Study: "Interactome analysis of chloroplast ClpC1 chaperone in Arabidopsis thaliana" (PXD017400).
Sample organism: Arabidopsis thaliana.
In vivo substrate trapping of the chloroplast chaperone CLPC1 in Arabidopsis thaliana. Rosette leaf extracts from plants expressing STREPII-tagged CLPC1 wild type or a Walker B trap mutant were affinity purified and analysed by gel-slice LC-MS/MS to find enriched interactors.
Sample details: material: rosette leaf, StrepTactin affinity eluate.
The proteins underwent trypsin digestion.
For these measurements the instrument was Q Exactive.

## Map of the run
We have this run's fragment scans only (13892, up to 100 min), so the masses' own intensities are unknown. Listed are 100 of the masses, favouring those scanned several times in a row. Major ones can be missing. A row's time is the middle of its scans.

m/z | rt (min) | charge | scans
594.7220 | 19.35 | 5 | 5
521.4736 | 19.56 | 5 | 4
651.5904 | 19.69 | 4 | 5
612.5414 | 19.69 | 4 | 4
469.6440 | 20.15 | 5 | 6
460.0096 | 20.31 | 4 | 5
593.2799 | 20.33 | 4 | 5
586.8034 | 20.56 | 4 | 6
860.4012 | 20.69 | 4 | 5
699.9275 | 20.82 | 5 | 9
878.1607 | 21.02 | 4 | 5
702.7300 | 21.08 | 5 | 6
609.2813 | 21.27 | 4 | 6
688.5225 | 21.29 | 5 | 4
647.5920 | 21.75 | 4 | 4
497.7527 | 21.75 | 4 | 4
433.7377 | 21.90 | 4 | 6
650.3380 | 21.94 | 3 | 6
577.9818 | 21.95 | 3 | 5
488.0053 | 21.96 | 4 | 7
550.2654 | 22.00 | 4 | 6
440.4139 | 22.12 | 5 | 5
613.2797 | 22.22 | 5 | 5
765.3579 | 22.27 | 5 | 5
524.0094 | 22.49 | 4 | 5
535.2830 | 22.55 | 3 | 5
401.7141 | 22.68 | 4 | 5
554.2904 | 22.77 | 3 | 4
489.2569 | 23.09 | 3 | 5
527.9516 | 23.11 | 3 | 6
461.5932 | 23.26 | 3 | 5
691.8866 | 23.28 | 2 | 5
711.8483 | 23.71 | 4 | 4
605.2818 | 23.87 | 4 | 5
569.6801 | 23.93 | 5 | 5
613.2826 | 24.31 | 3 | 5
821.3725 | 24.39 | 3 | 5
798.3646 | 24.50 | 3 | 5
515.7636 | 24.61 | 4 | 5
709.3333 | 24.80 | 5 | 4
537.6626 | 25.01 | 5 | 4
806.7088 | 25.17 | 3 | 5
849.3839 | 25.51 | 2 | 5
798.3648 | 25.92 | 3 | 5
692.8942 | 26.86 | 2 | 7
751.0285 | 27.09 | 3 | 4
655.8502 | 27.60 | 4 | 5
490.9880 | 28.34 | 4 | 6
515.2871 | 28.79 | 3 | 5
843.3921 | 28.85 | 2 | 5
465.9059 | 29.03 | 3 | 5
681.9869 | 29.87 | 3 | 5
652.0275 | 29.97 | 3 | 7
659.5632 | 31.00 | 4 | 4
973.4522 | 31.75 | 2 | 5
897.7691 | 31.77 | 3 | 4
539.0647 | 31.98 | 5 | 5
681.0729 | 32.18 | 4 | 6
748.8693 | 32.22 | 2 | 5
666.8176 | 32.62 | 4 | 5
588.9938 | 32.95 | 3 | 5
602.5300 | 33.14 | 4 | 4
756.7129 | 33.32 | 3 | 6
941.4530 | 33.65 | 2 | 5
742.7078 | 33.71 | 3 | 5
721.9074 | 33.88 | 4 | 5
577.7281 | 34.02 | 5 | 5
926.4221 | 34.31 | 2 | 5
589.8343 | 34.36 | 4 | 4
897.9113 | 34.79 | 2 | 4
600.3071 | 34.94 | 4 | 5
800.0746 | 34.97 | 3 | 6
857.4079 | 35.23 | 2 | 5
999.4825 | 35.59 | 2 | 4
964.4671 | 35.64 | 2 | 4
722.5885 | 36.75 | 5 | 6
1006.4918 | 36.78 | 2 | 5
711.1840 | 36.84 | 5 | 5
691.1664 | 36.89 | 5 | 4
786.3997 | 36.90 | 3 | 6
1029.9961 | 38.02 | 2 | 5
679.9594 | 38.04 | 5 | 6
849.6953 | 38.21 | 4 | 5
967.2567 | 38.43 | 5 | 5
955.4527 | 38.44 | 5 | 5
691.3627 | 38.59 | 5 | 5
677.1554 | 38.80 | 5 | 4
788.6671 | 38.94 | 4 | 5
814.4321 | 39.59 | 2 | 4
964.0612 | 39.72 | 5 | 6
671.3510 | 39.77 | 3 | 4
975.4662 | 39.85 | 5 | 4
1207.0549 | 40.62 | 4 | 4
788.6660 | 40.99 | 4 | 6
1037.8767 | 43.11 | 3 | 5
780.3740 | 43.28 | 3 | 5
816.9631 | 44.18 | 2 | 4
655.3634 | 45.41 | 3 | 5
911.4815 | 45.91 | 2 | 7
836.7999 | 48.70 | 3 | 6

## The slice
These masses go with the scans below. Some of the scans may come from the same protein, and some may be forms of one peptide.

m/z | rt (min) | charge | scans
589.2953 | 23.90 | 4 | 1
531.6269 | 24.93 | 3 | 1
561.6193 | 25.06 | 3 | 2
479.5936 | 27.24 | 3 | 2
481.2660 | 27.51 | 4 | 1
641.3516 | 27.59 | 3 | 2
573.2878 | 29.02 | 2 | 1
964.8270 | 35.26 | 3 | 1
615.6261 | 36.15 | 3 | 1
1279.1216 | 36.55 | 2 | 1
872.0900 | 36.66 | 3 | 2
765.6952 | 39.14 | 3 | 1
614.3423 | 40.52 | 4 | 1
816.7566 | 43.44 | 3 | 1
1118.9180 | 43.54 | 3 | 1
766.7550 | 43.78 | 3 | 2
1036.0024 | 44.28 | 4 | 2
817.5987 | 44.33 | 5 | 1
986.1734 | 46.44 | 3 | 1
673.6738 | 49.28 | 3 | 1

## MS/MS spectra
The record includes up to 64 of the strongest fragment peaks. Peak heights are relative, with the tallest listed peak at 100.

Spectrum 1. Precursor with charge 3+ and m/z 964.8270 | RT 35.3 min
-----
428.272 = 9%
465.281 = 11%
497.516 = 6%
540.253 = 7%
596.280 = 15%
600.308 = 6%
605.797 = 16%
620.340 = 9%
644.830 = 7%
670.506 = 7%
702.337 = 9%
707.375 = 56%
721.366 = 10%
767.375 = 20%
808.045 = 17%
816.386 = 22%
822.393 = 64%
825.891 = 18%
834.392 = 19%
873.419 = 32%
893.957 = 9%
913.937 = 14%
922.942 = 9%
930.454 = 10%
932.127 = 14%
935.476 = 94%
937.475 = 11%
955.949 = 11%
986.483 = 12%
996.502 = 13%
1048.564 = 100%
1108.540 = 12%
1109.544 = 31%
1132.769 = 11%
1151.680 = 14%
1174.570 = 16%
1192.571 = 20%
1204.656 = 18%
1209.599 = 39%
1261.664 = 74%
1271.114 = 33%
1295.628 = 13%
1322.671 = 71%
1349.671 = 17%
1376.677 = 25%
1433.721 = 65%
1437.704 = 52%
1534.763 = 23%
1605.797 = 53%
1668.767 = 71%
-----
Peptide: VPGVSESQFKLDATGN[Deamidated]GGVIIDSGTSVTR, fairly confident
Identified fragments: {"y(6)": 620.340, "y(7)": 707.375, "b(14)-H2O(2+)": 721.366, "b(16)(2+)": 816.386, "y(8)": 822.393, "b(18)(2+)": 873.419, "b(19)-H2O(2+)": 913.937, "b(19)(2+)": 922.942, "y(9)": 935.476, "y(10)": 1048.564, "y(12)": 1204.656, "y(13)": 1261.664, "y(14)": 1376.677, "y(15)": 1433.721, "y(16)": 1534.763, "y(17)": 1605.797}

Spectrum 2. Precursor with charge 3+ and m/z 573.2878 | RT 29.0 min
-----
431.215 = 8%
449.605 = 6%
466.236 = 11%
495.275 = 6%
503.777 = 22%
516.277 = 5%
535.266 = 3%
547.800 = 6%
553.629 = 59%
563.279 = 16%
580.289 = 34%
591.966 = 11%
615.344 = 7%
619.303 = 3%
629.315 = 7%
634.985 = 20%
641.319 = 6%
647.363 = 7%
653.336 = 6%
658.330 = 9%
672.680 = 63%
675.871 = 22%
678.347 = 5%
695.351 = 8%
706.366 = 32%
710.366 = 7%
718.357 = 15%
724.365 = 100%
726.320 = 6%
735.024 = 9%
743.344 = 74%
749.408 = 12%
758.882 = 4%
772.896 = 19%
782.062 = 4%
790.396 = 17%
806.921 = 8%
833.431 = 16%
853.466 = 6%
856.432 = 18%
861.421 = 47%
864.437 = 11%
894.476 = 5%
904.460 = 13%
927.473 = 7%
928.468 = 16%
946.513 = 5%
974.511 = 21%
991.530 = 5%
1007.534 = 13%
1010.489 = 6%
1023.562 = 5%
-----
Peptide: YRDQLNALYNYGAR with an M+1 precursor, fairly confident
Identified fragments: {"b(7)(2+)": 431.215, "y(4)": 466.236, "y(5)": 580.289, "b(5)-H2O": 658.330, "y(6)-NH3": 726.320, "y(6)": 743.344, "b(6)": 790.396, "a(7)": 833.431, "y(7)": 856.432, "b(7)": 861.421, "y(8)": 927.473, "y(8) isotope": 928.468, "a(8)": 946.513, "b(8)": 974.511}

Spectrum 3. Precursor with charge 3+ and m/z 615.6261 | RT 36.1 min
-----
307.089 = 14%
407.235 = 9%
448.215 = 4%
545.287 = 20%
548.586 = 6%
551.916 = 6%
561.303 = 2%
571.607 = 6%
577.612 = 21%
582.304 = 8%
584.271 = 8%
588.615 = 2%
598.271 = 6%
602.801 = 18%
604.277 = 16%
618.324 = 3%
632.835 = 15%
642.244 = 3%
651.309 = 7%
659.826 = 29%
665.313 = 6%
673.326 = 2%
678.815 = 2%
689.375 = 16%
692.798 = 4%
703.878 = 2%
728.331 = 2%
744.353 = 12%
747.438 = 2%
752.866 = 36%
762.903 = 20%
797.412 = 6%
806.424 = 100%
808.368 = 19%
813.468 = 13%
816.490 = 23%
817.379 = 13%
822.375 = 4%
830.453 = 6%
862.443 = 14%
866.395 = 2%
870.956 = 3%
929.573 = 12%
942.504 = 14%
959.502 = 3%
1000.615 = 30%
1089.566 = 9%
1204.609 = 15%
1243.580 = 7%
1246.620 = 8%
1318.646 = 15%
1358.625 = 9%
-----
Peptide: NPEWNDFEYRFISK, confident
Identified fragments: {"y(6)(2+)": 407.235, "y(8)(2+)": 545.287, "y(13)(3+)": 577.612, "y(9)(2+)": 602.801, "y(10)-NH3(2+)": 651.309, "y(10)(2+)": 659.826, "y(11)-NH3(2+)": 744.353, "y(11)(2+)": 752.866, "y(12)-H2O(2+)": 808.368, "y(6)": 813.468, "y(12)(2+)": 817.379, "y(7)": 942.504, "y(8)": 1089.566, "y(9)": 1204.609, "y(10)": 1318.646}

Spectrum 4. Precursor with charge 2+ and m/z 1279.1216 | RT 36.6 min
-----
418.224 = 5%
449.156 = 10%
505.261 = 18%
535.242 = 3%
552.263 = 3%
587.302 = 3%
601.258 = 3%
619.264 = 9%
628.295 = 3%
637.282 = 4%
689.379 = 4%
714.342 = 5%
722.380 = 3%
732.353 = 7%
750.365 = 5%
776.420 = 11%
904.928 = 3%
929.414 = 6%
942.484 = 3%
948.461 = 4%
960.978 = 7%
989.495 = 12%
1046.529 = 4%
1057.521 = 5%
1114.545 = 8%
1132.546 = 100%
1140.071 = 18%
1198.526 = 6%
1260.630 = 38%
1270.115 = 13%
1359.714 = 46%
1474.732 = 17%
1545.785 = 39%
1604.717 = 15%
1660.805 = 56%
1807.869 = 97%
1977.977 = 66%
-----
Peptide: YDSTLGIFDADVKPSGDSALSVDGK, confident
Identified fragments: {"y(4)": 418.224, "y(5)": 505.261, "b(6)-H2O": 619.264, "b(6)": 637.282, "y(7)": 689.379, "b(7)-H2O": 732.353, "b(7)": 750.365, "y(8)": 776.420, "y(10)": 948.461, "y(19)(2+)": 960.978, "y(20)(2+)": 989.495, "y(12)-H2O": 1114.545, "y(12)": 1132.546, "y(23)(2+)": 1140.071, "b(11)": 1198.526, "y(13)": 1260.630, "p-H2O(2+)": 1270.115, "y(14)": 1359.714, "y(15)": 1474.732, "y(16)": 1545.785, "y(17)": 1660.805, "y(18)": 1807.869, "y(20)": 1977.977}

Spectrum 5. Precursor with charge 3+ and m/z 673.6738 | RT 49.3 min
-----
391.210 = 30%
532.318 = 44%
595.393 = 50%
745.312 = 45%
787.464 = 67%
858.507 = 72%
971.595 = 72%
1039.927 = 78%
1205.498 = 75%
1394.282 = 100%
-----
Peptide: [Acetyl]-ADNDSLDQFLAAAIDAAKK, tentative
Identified fragments: {"y(5)": 532.318, "y(8)": 787.464, "y(9)": 858.507, "y(10)": 971.595}

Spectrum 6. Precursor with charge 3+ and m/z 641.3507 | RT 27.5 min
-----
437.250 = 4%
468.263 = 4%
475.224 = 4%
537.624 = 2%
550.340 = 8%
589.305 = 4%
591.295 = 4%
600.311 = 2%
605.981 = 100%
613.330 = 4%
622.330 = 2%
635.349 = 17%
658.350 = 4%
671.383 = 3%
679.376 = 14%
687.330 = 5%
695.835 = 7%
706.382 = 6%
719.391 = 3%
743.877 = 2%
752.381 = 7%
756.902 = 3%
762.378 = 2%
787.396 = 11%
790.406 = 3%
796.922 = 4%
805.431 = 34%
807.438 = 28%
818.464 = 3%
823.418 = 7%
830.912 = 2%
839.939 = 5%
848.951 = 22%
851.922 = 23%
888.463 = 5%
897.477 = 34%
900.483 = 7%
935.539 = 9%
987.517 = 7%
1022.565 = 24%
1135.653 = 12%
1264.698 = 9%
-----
Peptide: KPSPTFELSKQELYVR, confident
Identified fragments: {"y(3)": 437.250, "y(7)(2+)": 468.263, "y(4)": 550.340, "b(11)-H2O(2+)": 613.330, "b(11)(2+)": 622.330, "p-H2O(3+)": 635.349, "b(6)": 658.350, "y(5)": 679.376, "y(11)(2+)": 706.382, "y(12)(2+)": 756.902, "b(7)": 787.396, "y(6)-NH3": 790.406, "y(13)-NH3(2+)": 796.922, "y(13)(2+)": 805.431, "y(6)": 807.438, "y(14)-H2O(2+)": 839.939, "y(14)(2+)": 848.951, "y(15)-H2O(2+)": 888.463, "y(15)(2+)": 897.477, "b(8)": 900.483, "y(7)": 935.539, "b(9)": 987.517, "y(8)": 1022.565, "y(9)": 1135.653, "y(10)": 1264.698}

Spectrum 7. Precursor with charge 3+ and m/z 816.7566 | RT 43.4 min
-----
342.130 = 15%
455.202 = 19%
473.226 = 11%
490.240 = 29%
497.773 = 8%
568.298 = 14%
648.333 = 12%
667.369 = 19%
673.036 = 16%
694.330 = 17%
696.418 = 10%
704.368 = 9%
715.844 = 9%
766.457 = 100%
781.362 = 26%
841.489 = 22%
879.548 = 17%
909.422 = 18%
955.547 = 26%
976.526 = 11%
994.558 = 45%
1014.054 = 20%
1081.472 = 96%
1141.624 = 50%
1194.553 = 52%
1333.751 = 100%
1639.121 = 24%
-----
Peptide: VEAPKGELGIFLIGDQSGFPW[Dioxidation]R, tentative
Identified fragments: {"y(3)": 490.240, "y(5)": 694.330, "y(6)": 781.362, "y(7)": 909.422, "b(10)": 994.558, "y(9)": 1081.472, "b(11)": 1141.624, "y(10)": 1194.553}

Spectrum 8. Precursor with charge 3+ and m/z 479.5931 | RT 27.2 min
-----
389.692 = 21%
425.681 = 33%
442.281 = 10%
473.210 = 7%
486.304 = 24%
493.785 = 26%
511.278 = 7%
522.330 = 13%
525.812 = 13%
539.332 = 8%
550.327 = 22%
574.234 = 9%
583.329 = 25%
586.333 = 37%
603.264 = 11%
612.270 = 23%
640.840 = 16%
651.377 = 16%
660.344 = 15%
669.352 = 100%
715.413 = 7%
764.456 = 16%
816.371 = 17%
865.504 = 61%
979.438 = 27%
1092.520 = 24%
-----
Peptide: VGDDGKTIEYLVK, confident
Identified fragments: {"y(4)": 522.330, "y(9)(2+)": 525.812, "y(10)(2+)": 583.329, "y(11)(2+)": 640.840, "y(5)": 651.377, "y(12)-H2O(2+)": 660.344, "y(12)(2+)": 669.352, "y(6)": 764.456, "y(7)": 865.504}

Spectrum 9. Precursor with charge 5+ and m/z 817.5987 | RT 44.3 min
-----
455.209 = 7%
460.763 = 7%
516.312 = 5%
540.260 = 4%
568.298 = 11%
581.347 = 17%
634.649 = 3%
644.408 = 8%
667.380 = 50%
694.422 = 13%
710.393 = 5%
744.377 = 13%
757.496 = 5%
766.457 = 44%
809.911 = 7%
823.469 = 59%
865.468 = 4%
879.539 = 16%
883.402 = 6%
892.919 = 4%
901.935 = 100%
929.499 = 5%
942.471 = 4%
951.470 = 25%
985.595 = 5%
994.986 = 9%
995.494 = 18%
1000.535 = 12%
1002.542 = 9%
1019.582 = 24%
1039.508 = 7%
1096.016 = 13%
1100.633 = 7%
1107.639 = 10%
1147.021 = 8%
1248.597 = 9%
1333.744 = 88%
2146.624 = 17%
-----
Peptide: VREPVIEPVVEDVEDSTDSSVGEEEEEDDLIKEIVR, fairly confident
Identified fragments: {"b(8)(2+)": 460.763, "y(4)": 516.312, "b(5)": 581.347, "y(16)(3+)": 634.649, "y(5)": 644.408, "b(6)": 694.422, "y(12)(2+)": 744.377, "y(6)": 757.496, "b(7)": 823.469, "y(15)-H2O(2+)": 892.919, "y(15)(2+)": 901.935, "y(16)-H2O(2+)": 942.471, "y(16)(2+)": 951.470, "y(8)": 985.595, "y(17)(2+)": 994.986, "y(17)(2+) isotope": 995.494, "b(9)": 1019.582, "b(19)-H2O(2+)": 1039.508, "y(19)(2+)": 1096.016, "y(9)": 1100.633}

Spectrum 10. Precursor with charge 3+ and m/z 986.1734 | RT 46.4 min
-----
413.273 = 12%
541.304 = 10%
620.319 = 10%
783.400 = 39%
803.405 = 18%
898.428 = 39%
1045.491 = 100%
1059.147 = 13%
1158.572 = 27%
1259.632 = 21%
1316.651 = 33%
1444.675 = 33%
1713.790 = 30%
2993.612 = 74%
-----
Peptide: IVDIPTSALAFDPATGAGTIFDSGTVYTR, tentative
Identified fragments: {"y(7)": 783.400, "y(8)": 898.428, "y(9)": 1045.491, "y(10)": 1158.572, "y(11)": 1259.632, "y(12)": 1316.651}

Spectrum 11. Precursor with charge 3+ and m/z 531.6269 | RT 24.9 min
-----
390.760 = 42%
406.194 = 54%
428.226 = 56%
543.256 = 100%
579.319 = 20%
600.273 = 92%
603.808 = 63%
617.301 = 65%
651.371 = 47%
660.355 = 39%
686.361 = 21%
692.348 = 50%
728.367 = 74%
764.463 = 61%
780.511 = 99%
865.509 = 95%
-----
Against scan 8, the neutral mass is about 156.10 Da heavier. Shared peaks include scan 8's y(5), y(6) and y(7).
Peptide: RVGDDGKTIEYLVK, fairly confident
Identified fragments: {"b(4)": 428.226, "b(5)": 543.256, "b(6)": 600.273, "y(5)": 651.371, "y(12)-H2O(2+)": 660.355, "b(7)": 728.367, "y(6)": 764.463, "y(7)": 865.509}

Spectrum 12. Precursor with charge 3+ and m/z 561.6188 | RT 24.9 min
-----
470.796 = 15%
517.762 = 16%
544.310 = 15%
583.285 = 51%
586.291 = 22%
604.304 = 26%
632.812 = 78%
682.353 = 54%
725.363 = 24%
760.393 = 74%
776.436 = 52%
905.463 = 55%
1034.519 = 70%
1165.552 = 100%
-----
Peptide: YGVVVMEESTGRVEK, confident
Identified fragments: {"y(9)(2+)": 517.762, "y(10)(2+)": 583.285, "y(11)(2+)": 632.812, "y(12)(2+)": 682.353, "y(14)(2+)": 760.393, "y(7)": 776.436, "y(8)": 905.463, "y(9)": 1034.519, "y(10)": 1165.552}

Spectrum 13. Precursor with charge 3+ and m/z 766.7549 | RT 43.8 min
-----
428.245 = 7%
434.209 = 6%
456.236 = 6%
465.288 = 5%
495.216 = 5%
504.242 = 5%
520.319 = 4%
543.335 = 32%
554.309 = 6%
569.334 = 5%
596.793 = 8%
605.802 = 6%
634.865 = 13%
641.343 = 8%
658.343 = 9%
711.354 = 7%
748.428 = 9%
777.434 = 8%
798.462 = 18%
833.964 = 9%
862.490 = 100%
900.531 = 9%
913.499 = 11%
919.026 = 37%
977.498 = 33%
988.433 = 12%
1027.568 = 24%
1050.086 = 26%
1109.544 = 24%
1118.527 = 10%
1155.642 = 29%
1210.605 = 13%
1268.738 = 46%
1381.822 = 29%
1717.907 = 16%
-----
Peptide: AEGGFLGADVILQQLKDGPTIR, fairly confident
Identified fragments: {"y(5)": 543.335, "y(11)(2+)": 634.865, "y(6)": 658.343, "y(14)(2+)": 798.462, "y(15)(2+)": 833.964, "y(16)(2+)": 862.490, "y(17)(2+)": 919.026, "y(10)": 1155.642, "y(11)": 1268.738, "y(12)": 1381.822}

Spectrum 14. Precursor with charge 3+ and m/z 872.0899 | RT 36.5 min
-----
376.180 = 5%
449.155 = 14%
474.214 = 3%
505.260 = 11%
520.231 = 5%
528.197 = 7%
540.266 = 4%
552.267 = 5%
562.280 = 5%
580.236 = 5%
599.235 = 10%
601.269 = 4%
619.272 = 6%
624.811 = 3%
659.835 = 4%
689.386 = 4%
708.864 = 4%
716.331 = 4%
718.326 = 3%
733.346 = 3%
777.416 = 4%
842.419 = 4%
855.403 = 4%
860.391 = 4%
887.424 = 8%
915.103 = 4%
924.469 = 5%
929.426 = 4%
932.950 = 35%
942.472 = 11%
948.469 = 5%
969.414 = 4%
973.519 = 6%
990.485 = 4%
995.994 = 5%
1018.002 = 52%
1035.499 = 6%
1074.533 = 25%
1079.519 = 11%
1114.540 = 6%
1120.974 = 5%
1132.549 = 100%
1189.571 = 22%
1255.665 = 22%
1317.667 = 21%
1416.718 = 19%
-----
Peptide: YDSTLGIFDADVK[Carbamidomethyl]PSGDSALSVDGK, tentative
Identified fragments: {"y(5)": 505.260, "b(6)-H2O": 619.272, "y(7)": 689.386, "y(14)(2+)": 708.864, "b(13)-NH3(2+)": 733.346, "y(18)(2+)": 932.950, "y(10)": 948.469, "y(20)(2+)": 1018.002, "y(11)": 1035.499, "y(21)(2+)": 1074.533, "y(12)-H2O": 1114.540, "y(12)": 1132.549, "y(13)": 1317.667, "y(14)": 1416.718}

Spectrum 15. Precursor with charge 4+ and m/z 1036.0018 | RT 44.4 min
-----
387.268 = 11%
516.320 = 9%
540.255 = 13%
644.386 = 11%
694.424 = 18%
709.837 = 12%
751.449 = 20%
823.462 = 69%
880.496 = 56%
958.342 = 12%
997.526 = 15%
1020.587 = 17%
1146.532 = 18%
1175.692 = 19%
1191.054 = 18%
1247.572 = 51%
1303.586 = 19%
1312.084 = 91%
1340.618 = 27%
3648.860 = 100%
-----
Peptide: [Carbamidomethyl]-VREPVIEPVVEDVEDSTDSSVGEEEEEDDLIKEIVR, doubtful / VRE[Carbamidomethyl]PVIEPVVEDVEDSTDSSVGEEEEEDDLIKEIVR, doubtful / VREPVIE[Carbamidomethyl]PVVEDVEDSTDSSVGEEEEEDDLIKEIVR, doubtful
Identified fragments (top candidate): {"y(3)": 387.268, "y(4)": 516.320, "b(6)": 751.449, "b(7)": 880.496, "y(20)(2+)": 1146.532, "b(10)": 1175.692, "y(22)(2+)": 1247.572, "y(23)-NH3(2+)": 1303.586, "y(23)(2+)": 1312.084}

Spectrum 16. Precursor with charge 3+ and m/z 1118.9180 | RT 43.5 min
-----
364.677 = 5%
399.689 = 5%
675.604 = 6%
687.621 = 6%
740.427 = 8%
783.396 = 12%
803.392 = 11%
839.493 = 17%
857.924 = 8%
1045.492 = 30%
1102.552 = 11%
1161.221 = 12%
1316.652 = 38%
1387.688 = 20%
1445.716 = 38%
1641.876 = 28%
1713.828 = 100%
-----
Peptide: VGNKIVDIPTSALAFDPATGAGTIFDSGTVYTR, tentative
Identified fragments: {"y(7)": 783.396, "b(8)": 839.493, "y(9)": 1045.492, "y(12)": 1316.652, "y(13)": 1387.688, "b(16)": 1641.876, "y(17)": 1713.828}

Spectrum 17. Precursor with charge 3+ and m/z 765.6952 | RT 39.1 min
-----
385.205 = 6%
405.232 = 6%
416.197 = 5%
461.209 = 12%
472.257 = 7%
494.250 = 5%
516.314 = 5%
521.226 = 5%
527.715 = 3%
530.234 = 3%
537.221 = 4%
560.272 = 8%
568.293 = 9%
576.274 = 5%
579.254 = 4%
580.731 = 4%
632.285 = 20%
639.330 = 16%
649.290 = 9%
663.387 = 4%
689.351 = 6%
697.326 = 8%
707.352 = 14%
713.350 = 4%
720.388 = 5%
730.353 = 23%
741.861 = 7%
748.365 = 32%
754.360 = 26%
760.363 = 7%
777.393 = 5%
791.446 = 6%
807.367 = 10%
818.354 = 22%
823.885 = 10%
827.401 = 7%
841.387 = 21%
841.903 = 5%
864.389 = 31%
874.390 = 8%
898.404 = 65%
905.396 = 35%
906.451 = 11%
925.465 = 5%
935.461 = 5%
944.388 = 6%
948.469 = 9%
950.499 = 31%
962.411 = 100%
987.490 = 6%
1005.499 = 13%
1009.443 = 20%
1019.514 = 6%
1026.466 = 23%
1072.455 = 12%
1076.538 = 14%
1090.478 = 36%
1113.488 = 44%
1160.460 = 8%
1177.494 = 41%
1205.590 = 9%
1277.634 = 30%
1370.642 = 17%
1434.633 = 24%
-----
Peptide: TAGGFSGAVISGLSQGSGEYFM[Oxidation]R, confident
Identified fragments: {"b(5)-H2O": 416.197, "b(6)": 521.226, "y(9)-NH3(2+)": 537.221, "y(10)-NH3(2+)": 580.731, "y(4)": 632.285, "b(8)": 649.290, "y(5)-CH4SO": 697.326, "b(9)-H2O": 730.353, "b(9)": 748.365, "y(6)": 818.354, "y(15)(2+)": 823.885, "y(7)-CH4SO": 841.387, "y(8)-CH4SO": 898.404, "y(7)": 905.396, "y(8)-H2O": 944.388, "b(11)": 948.469, "y(8)": 962.411, "b(12)-H2O": 987.490, "b(12)": 1005.499, "y(9)-CH4SO": 1026.466, "y(9)-H2O": 1072.455, "y(9)": 1090.478, "y(10)-CH4SO": 1113.488, "y(10)-NH3": 1160.460, "y(10)": 1177.494, "y(13)": 1434.633}

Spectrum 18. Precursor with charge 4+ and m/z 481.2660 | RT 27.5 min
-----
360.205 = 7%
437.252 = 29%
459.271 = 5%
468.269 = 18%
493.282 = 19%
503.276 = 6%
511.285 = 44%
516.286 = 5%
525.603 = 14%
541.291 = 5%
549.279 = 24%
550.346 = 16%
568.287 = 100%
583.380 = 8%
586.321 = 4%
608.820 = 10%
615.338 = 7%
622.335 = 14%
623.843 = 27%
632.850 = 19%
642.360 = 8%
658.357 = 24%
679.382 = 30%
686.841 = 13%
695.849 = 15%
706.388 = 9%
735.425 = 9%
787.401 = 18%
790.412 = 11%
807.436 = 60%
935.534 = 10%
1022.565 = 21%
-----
Same neutral mass as scan 6, at another charge and at about the same time. Recurring here: scan 6's b(11)(2+), y(3), y(5), y(6), y(7), y(7)(2+), y(8) and y(11)(2+).
Peptide: KPSPTFELSKQELYVR, confident
Identified fragments: {"y(3)": 437.252, "y(7)-H2O(2+)": 459.271, "y(7)(2+)": 468.269, "b(5)-H2O": 493.282, "y(8)-NH3(2+)": 503.276, "b(5)": 511.285, "b(11)(2+)": 622.335, "y(10)-H2O(2+)": 623.843, "y(10)(2+)": 632.850, "b(6)": 658.357, "y(5)": 679.382, "y(11)(2+)": 706.388, "b(7)": 787.401, "y(6)-NH3": 790.412, "y(6)": 807.436, "y(7)": 935.534, "y(8)": 1022.565}

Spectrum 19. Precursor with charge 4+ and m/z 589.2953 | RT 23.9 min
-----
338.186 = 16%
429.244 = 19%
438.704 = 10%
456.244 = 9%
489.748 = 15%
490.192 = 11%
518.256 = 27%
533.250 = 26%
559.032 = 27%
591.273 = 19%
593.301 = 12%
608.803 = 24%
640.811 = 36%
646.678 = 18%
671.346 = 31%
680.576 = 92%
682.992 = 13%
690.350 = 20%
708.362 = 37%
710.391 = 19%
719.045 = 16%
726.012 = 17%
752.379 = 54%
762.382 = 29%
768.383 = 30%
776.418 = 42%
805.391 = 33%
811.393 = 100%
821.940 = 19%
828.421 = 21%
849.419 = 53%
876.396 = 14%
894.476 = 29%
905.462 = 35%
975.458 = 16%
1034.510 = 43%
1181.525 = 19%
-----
Against scan 12, this peptide measures about 671.32 Da heavier. Recurring here: that scan's y(7), y(8) and y(9).
Peptide: VDEPSKYGVVVM[Oxidation]EESTGRVEK, fairly confident
Identified fragments: {"b(8)(2+)": 438.704, "y(10)(2+)": 591.273, "y(11)-CH4SO(2+)": 608.803, "y(11)(2+)": 640.811, "y(12)(2+)": 690.350, "y(20)(3+)": 752.379, "y(14)(2+)": 768.383, "y(7)": 776.418, "b(8)": 876.396, "y(8)": 905.462, "b(9)": 975.458, "y(9)": 1034.510, "y(10)": 1181.525}

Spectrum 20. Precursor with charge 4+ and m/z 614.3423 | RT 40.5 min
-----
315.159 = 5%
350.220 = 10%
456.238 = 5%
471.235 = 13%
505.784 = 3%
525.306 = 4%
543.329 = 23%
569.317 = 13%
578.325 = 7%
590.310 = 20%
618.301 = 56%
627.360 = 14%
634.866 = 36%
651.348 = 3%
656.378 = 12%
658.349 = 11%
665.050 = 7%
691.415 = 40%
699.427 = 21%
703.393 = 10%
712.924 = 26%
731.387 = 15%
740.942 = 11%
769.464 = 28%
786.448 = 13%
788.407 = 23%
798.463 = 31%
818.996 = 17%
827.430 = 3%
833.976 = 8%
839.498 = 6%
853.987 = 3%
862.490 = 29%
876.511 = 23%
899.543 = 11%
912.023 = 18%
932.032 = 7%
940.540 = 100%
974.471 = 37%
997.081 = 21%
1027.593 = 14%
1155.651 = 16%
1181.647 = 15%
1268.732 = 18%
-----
Against scan 13, this peptide measures about 156.10 Da heavier. Shared peaks include that scan's y(5), y(6), y(10), y(11), y(11)(2+), y(14)(2+), y(15)(2+) and y(16)(2+).
Peptide: RAEGGFLGADVILQQLKDGPTIR, confident
Identified fragments: {"b(5)": 471.235, "y(9)-NH3(2+)": 505.784, "y(5)-H2O": 525.306, "y(5)": 543.329, "y(10)-H2O(2+)": 569.317, "y(10)(2+)": 578.325, "a(6)": 590.310, "b(6)": 618.301, "y(11)(2+)": 634.866, "y(6)": 658.349, "y(12)(2+)": 691.415, "a(7)": 703.393, "b(7)": 731.387, "y(13)(2+)": 740.942, "y(7)": 786.448, "b(8)": 788.407, "y(14)(2+)": 798.463, "y(15)(2+)": 833.976, "y(16)-NH3(2+)": 853.987, "y(16)(2+)": 862.490, "y(8)": 899.543, "b(10)": 974.471, "y(9)": 1027.593, "y(10)": 1155.651, "y(11)": 1268.732}

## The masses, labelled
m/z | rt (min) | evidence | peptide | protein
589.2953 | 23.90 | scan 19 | VDEPSKYGVVVM[Oxidation]EESTGRVEK | CYT1
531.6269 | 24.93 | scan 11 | RVGDDGKTIEYLVK | CAO
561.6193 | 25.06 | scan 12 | YGVVVMEESTGRVEK | CYT1
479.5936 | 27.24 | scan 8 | VGDDGKTIEYLVK | CAO
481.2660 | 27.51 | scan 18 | KPSPTFELSKQELYVR | ndhH
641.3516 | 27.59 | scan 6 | KPSPTFELSKQELYVR | ndhH
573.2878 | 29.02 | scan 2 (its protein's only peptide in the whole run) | YRDQLNALYNYGAR with an M+1 precursor | At1g29660 (rests on one peptide)
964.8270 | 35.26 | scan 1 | VPGVSESQFKLDATGN[Deamidated]GGVIIDSGTSVTR | F15G16.210
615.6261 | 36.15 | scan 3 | NPEWNDFEYRFISK | ndhH
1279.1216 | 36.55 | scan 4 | YDSTLGIFDADVKPSGDSALSVDGK | GAPA2
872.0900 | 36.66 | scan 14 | YDSTLGIFDADVK[Carbamidomethyl]PSGDSALSVDGK (only a guess) | GAPA2, if the peptide is right
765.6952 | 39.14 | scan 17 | TAGGFSGAVISGLSQGSGEYFM[Oxidation]R | F15G16.210
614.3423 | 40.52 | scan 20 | RAEGGFLGADVILQQLKDGPTIR | GDCST
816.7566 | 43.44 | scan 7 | VEAPKGELGIFLIGDQSGFPW[Dioxidation]R (only a guess) | ndhH, if the peptide is right
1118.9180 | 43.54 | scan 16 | VGNKIVDIPTSALAFDPATGAGTIFDSGTVYTR (uncertain) | Peptidase A1 domain-containing protein (A0A384KZH7), if the peptide is right
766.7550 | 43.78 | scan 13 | AEGGFLGADVILQQLKDGPTIR | GDCST
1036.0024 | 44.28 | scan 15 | [Carbamidomethyl]-VREPVIEPVVEDVEDSTDSSVGEEEEEDDLIKEIVR (only a guess) | Similarity to ribosomal protein 30S subunit (Q9FLV3), if the peptide is right
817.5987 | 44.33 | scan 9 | VREPVIEPVVEDVEDSTDSSVGEEEEEDDLIKEIVR | Similarity to ribosomal protein 30S subunit (Q9FLV3)
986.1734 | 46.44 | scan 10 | IVDIPTSALAFDPATGAGTIFDSGTVYTR (uncertain) | Peptidase A1 domain-containing protein (A0A384KZH7), if the peptide is right
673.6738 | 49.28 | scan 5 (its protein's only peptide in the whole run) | [Acetyl]-ADNDSLDQFLAAAIDAAKK (uncertain) | VTC4, if the peptide is right (rests on one peptide)

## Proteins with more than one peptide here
- Scans 1 and 17: 2 peptides of Eukaryotic aspartyl protease family protein (F15G16.210, Q9M356). These scans cover residues 116-138 and 343-371 of its 483 residues.
- Scans 3, 6 and 18: 2 peptides of NAD(P)H-quinone oxidoreductase subunit H, chloroplastic (ndhH, P56753). These scans cover residues 300-329 of its 393 residues. Scan 7 may belong here too.
- Scans 8 and 11: 2 peptides of Signal recognition particle 43 kDa protein, chloroplastic (CAO, O22265). These scans cover residues 329-342 of its 373 residues.
- Scans 12 and 19: 2 peptides of Mannose-1-phosphate guanylyltransferase 1 (CYT1, O22287). These scans cover residues 139-159 of its 361 residues.
- Scans 13 and 20: 2 peptides of Aminomethyltransferase, mitochondrial (GDCST, O65396). These scans cover residues 302-324 of its 408 residues.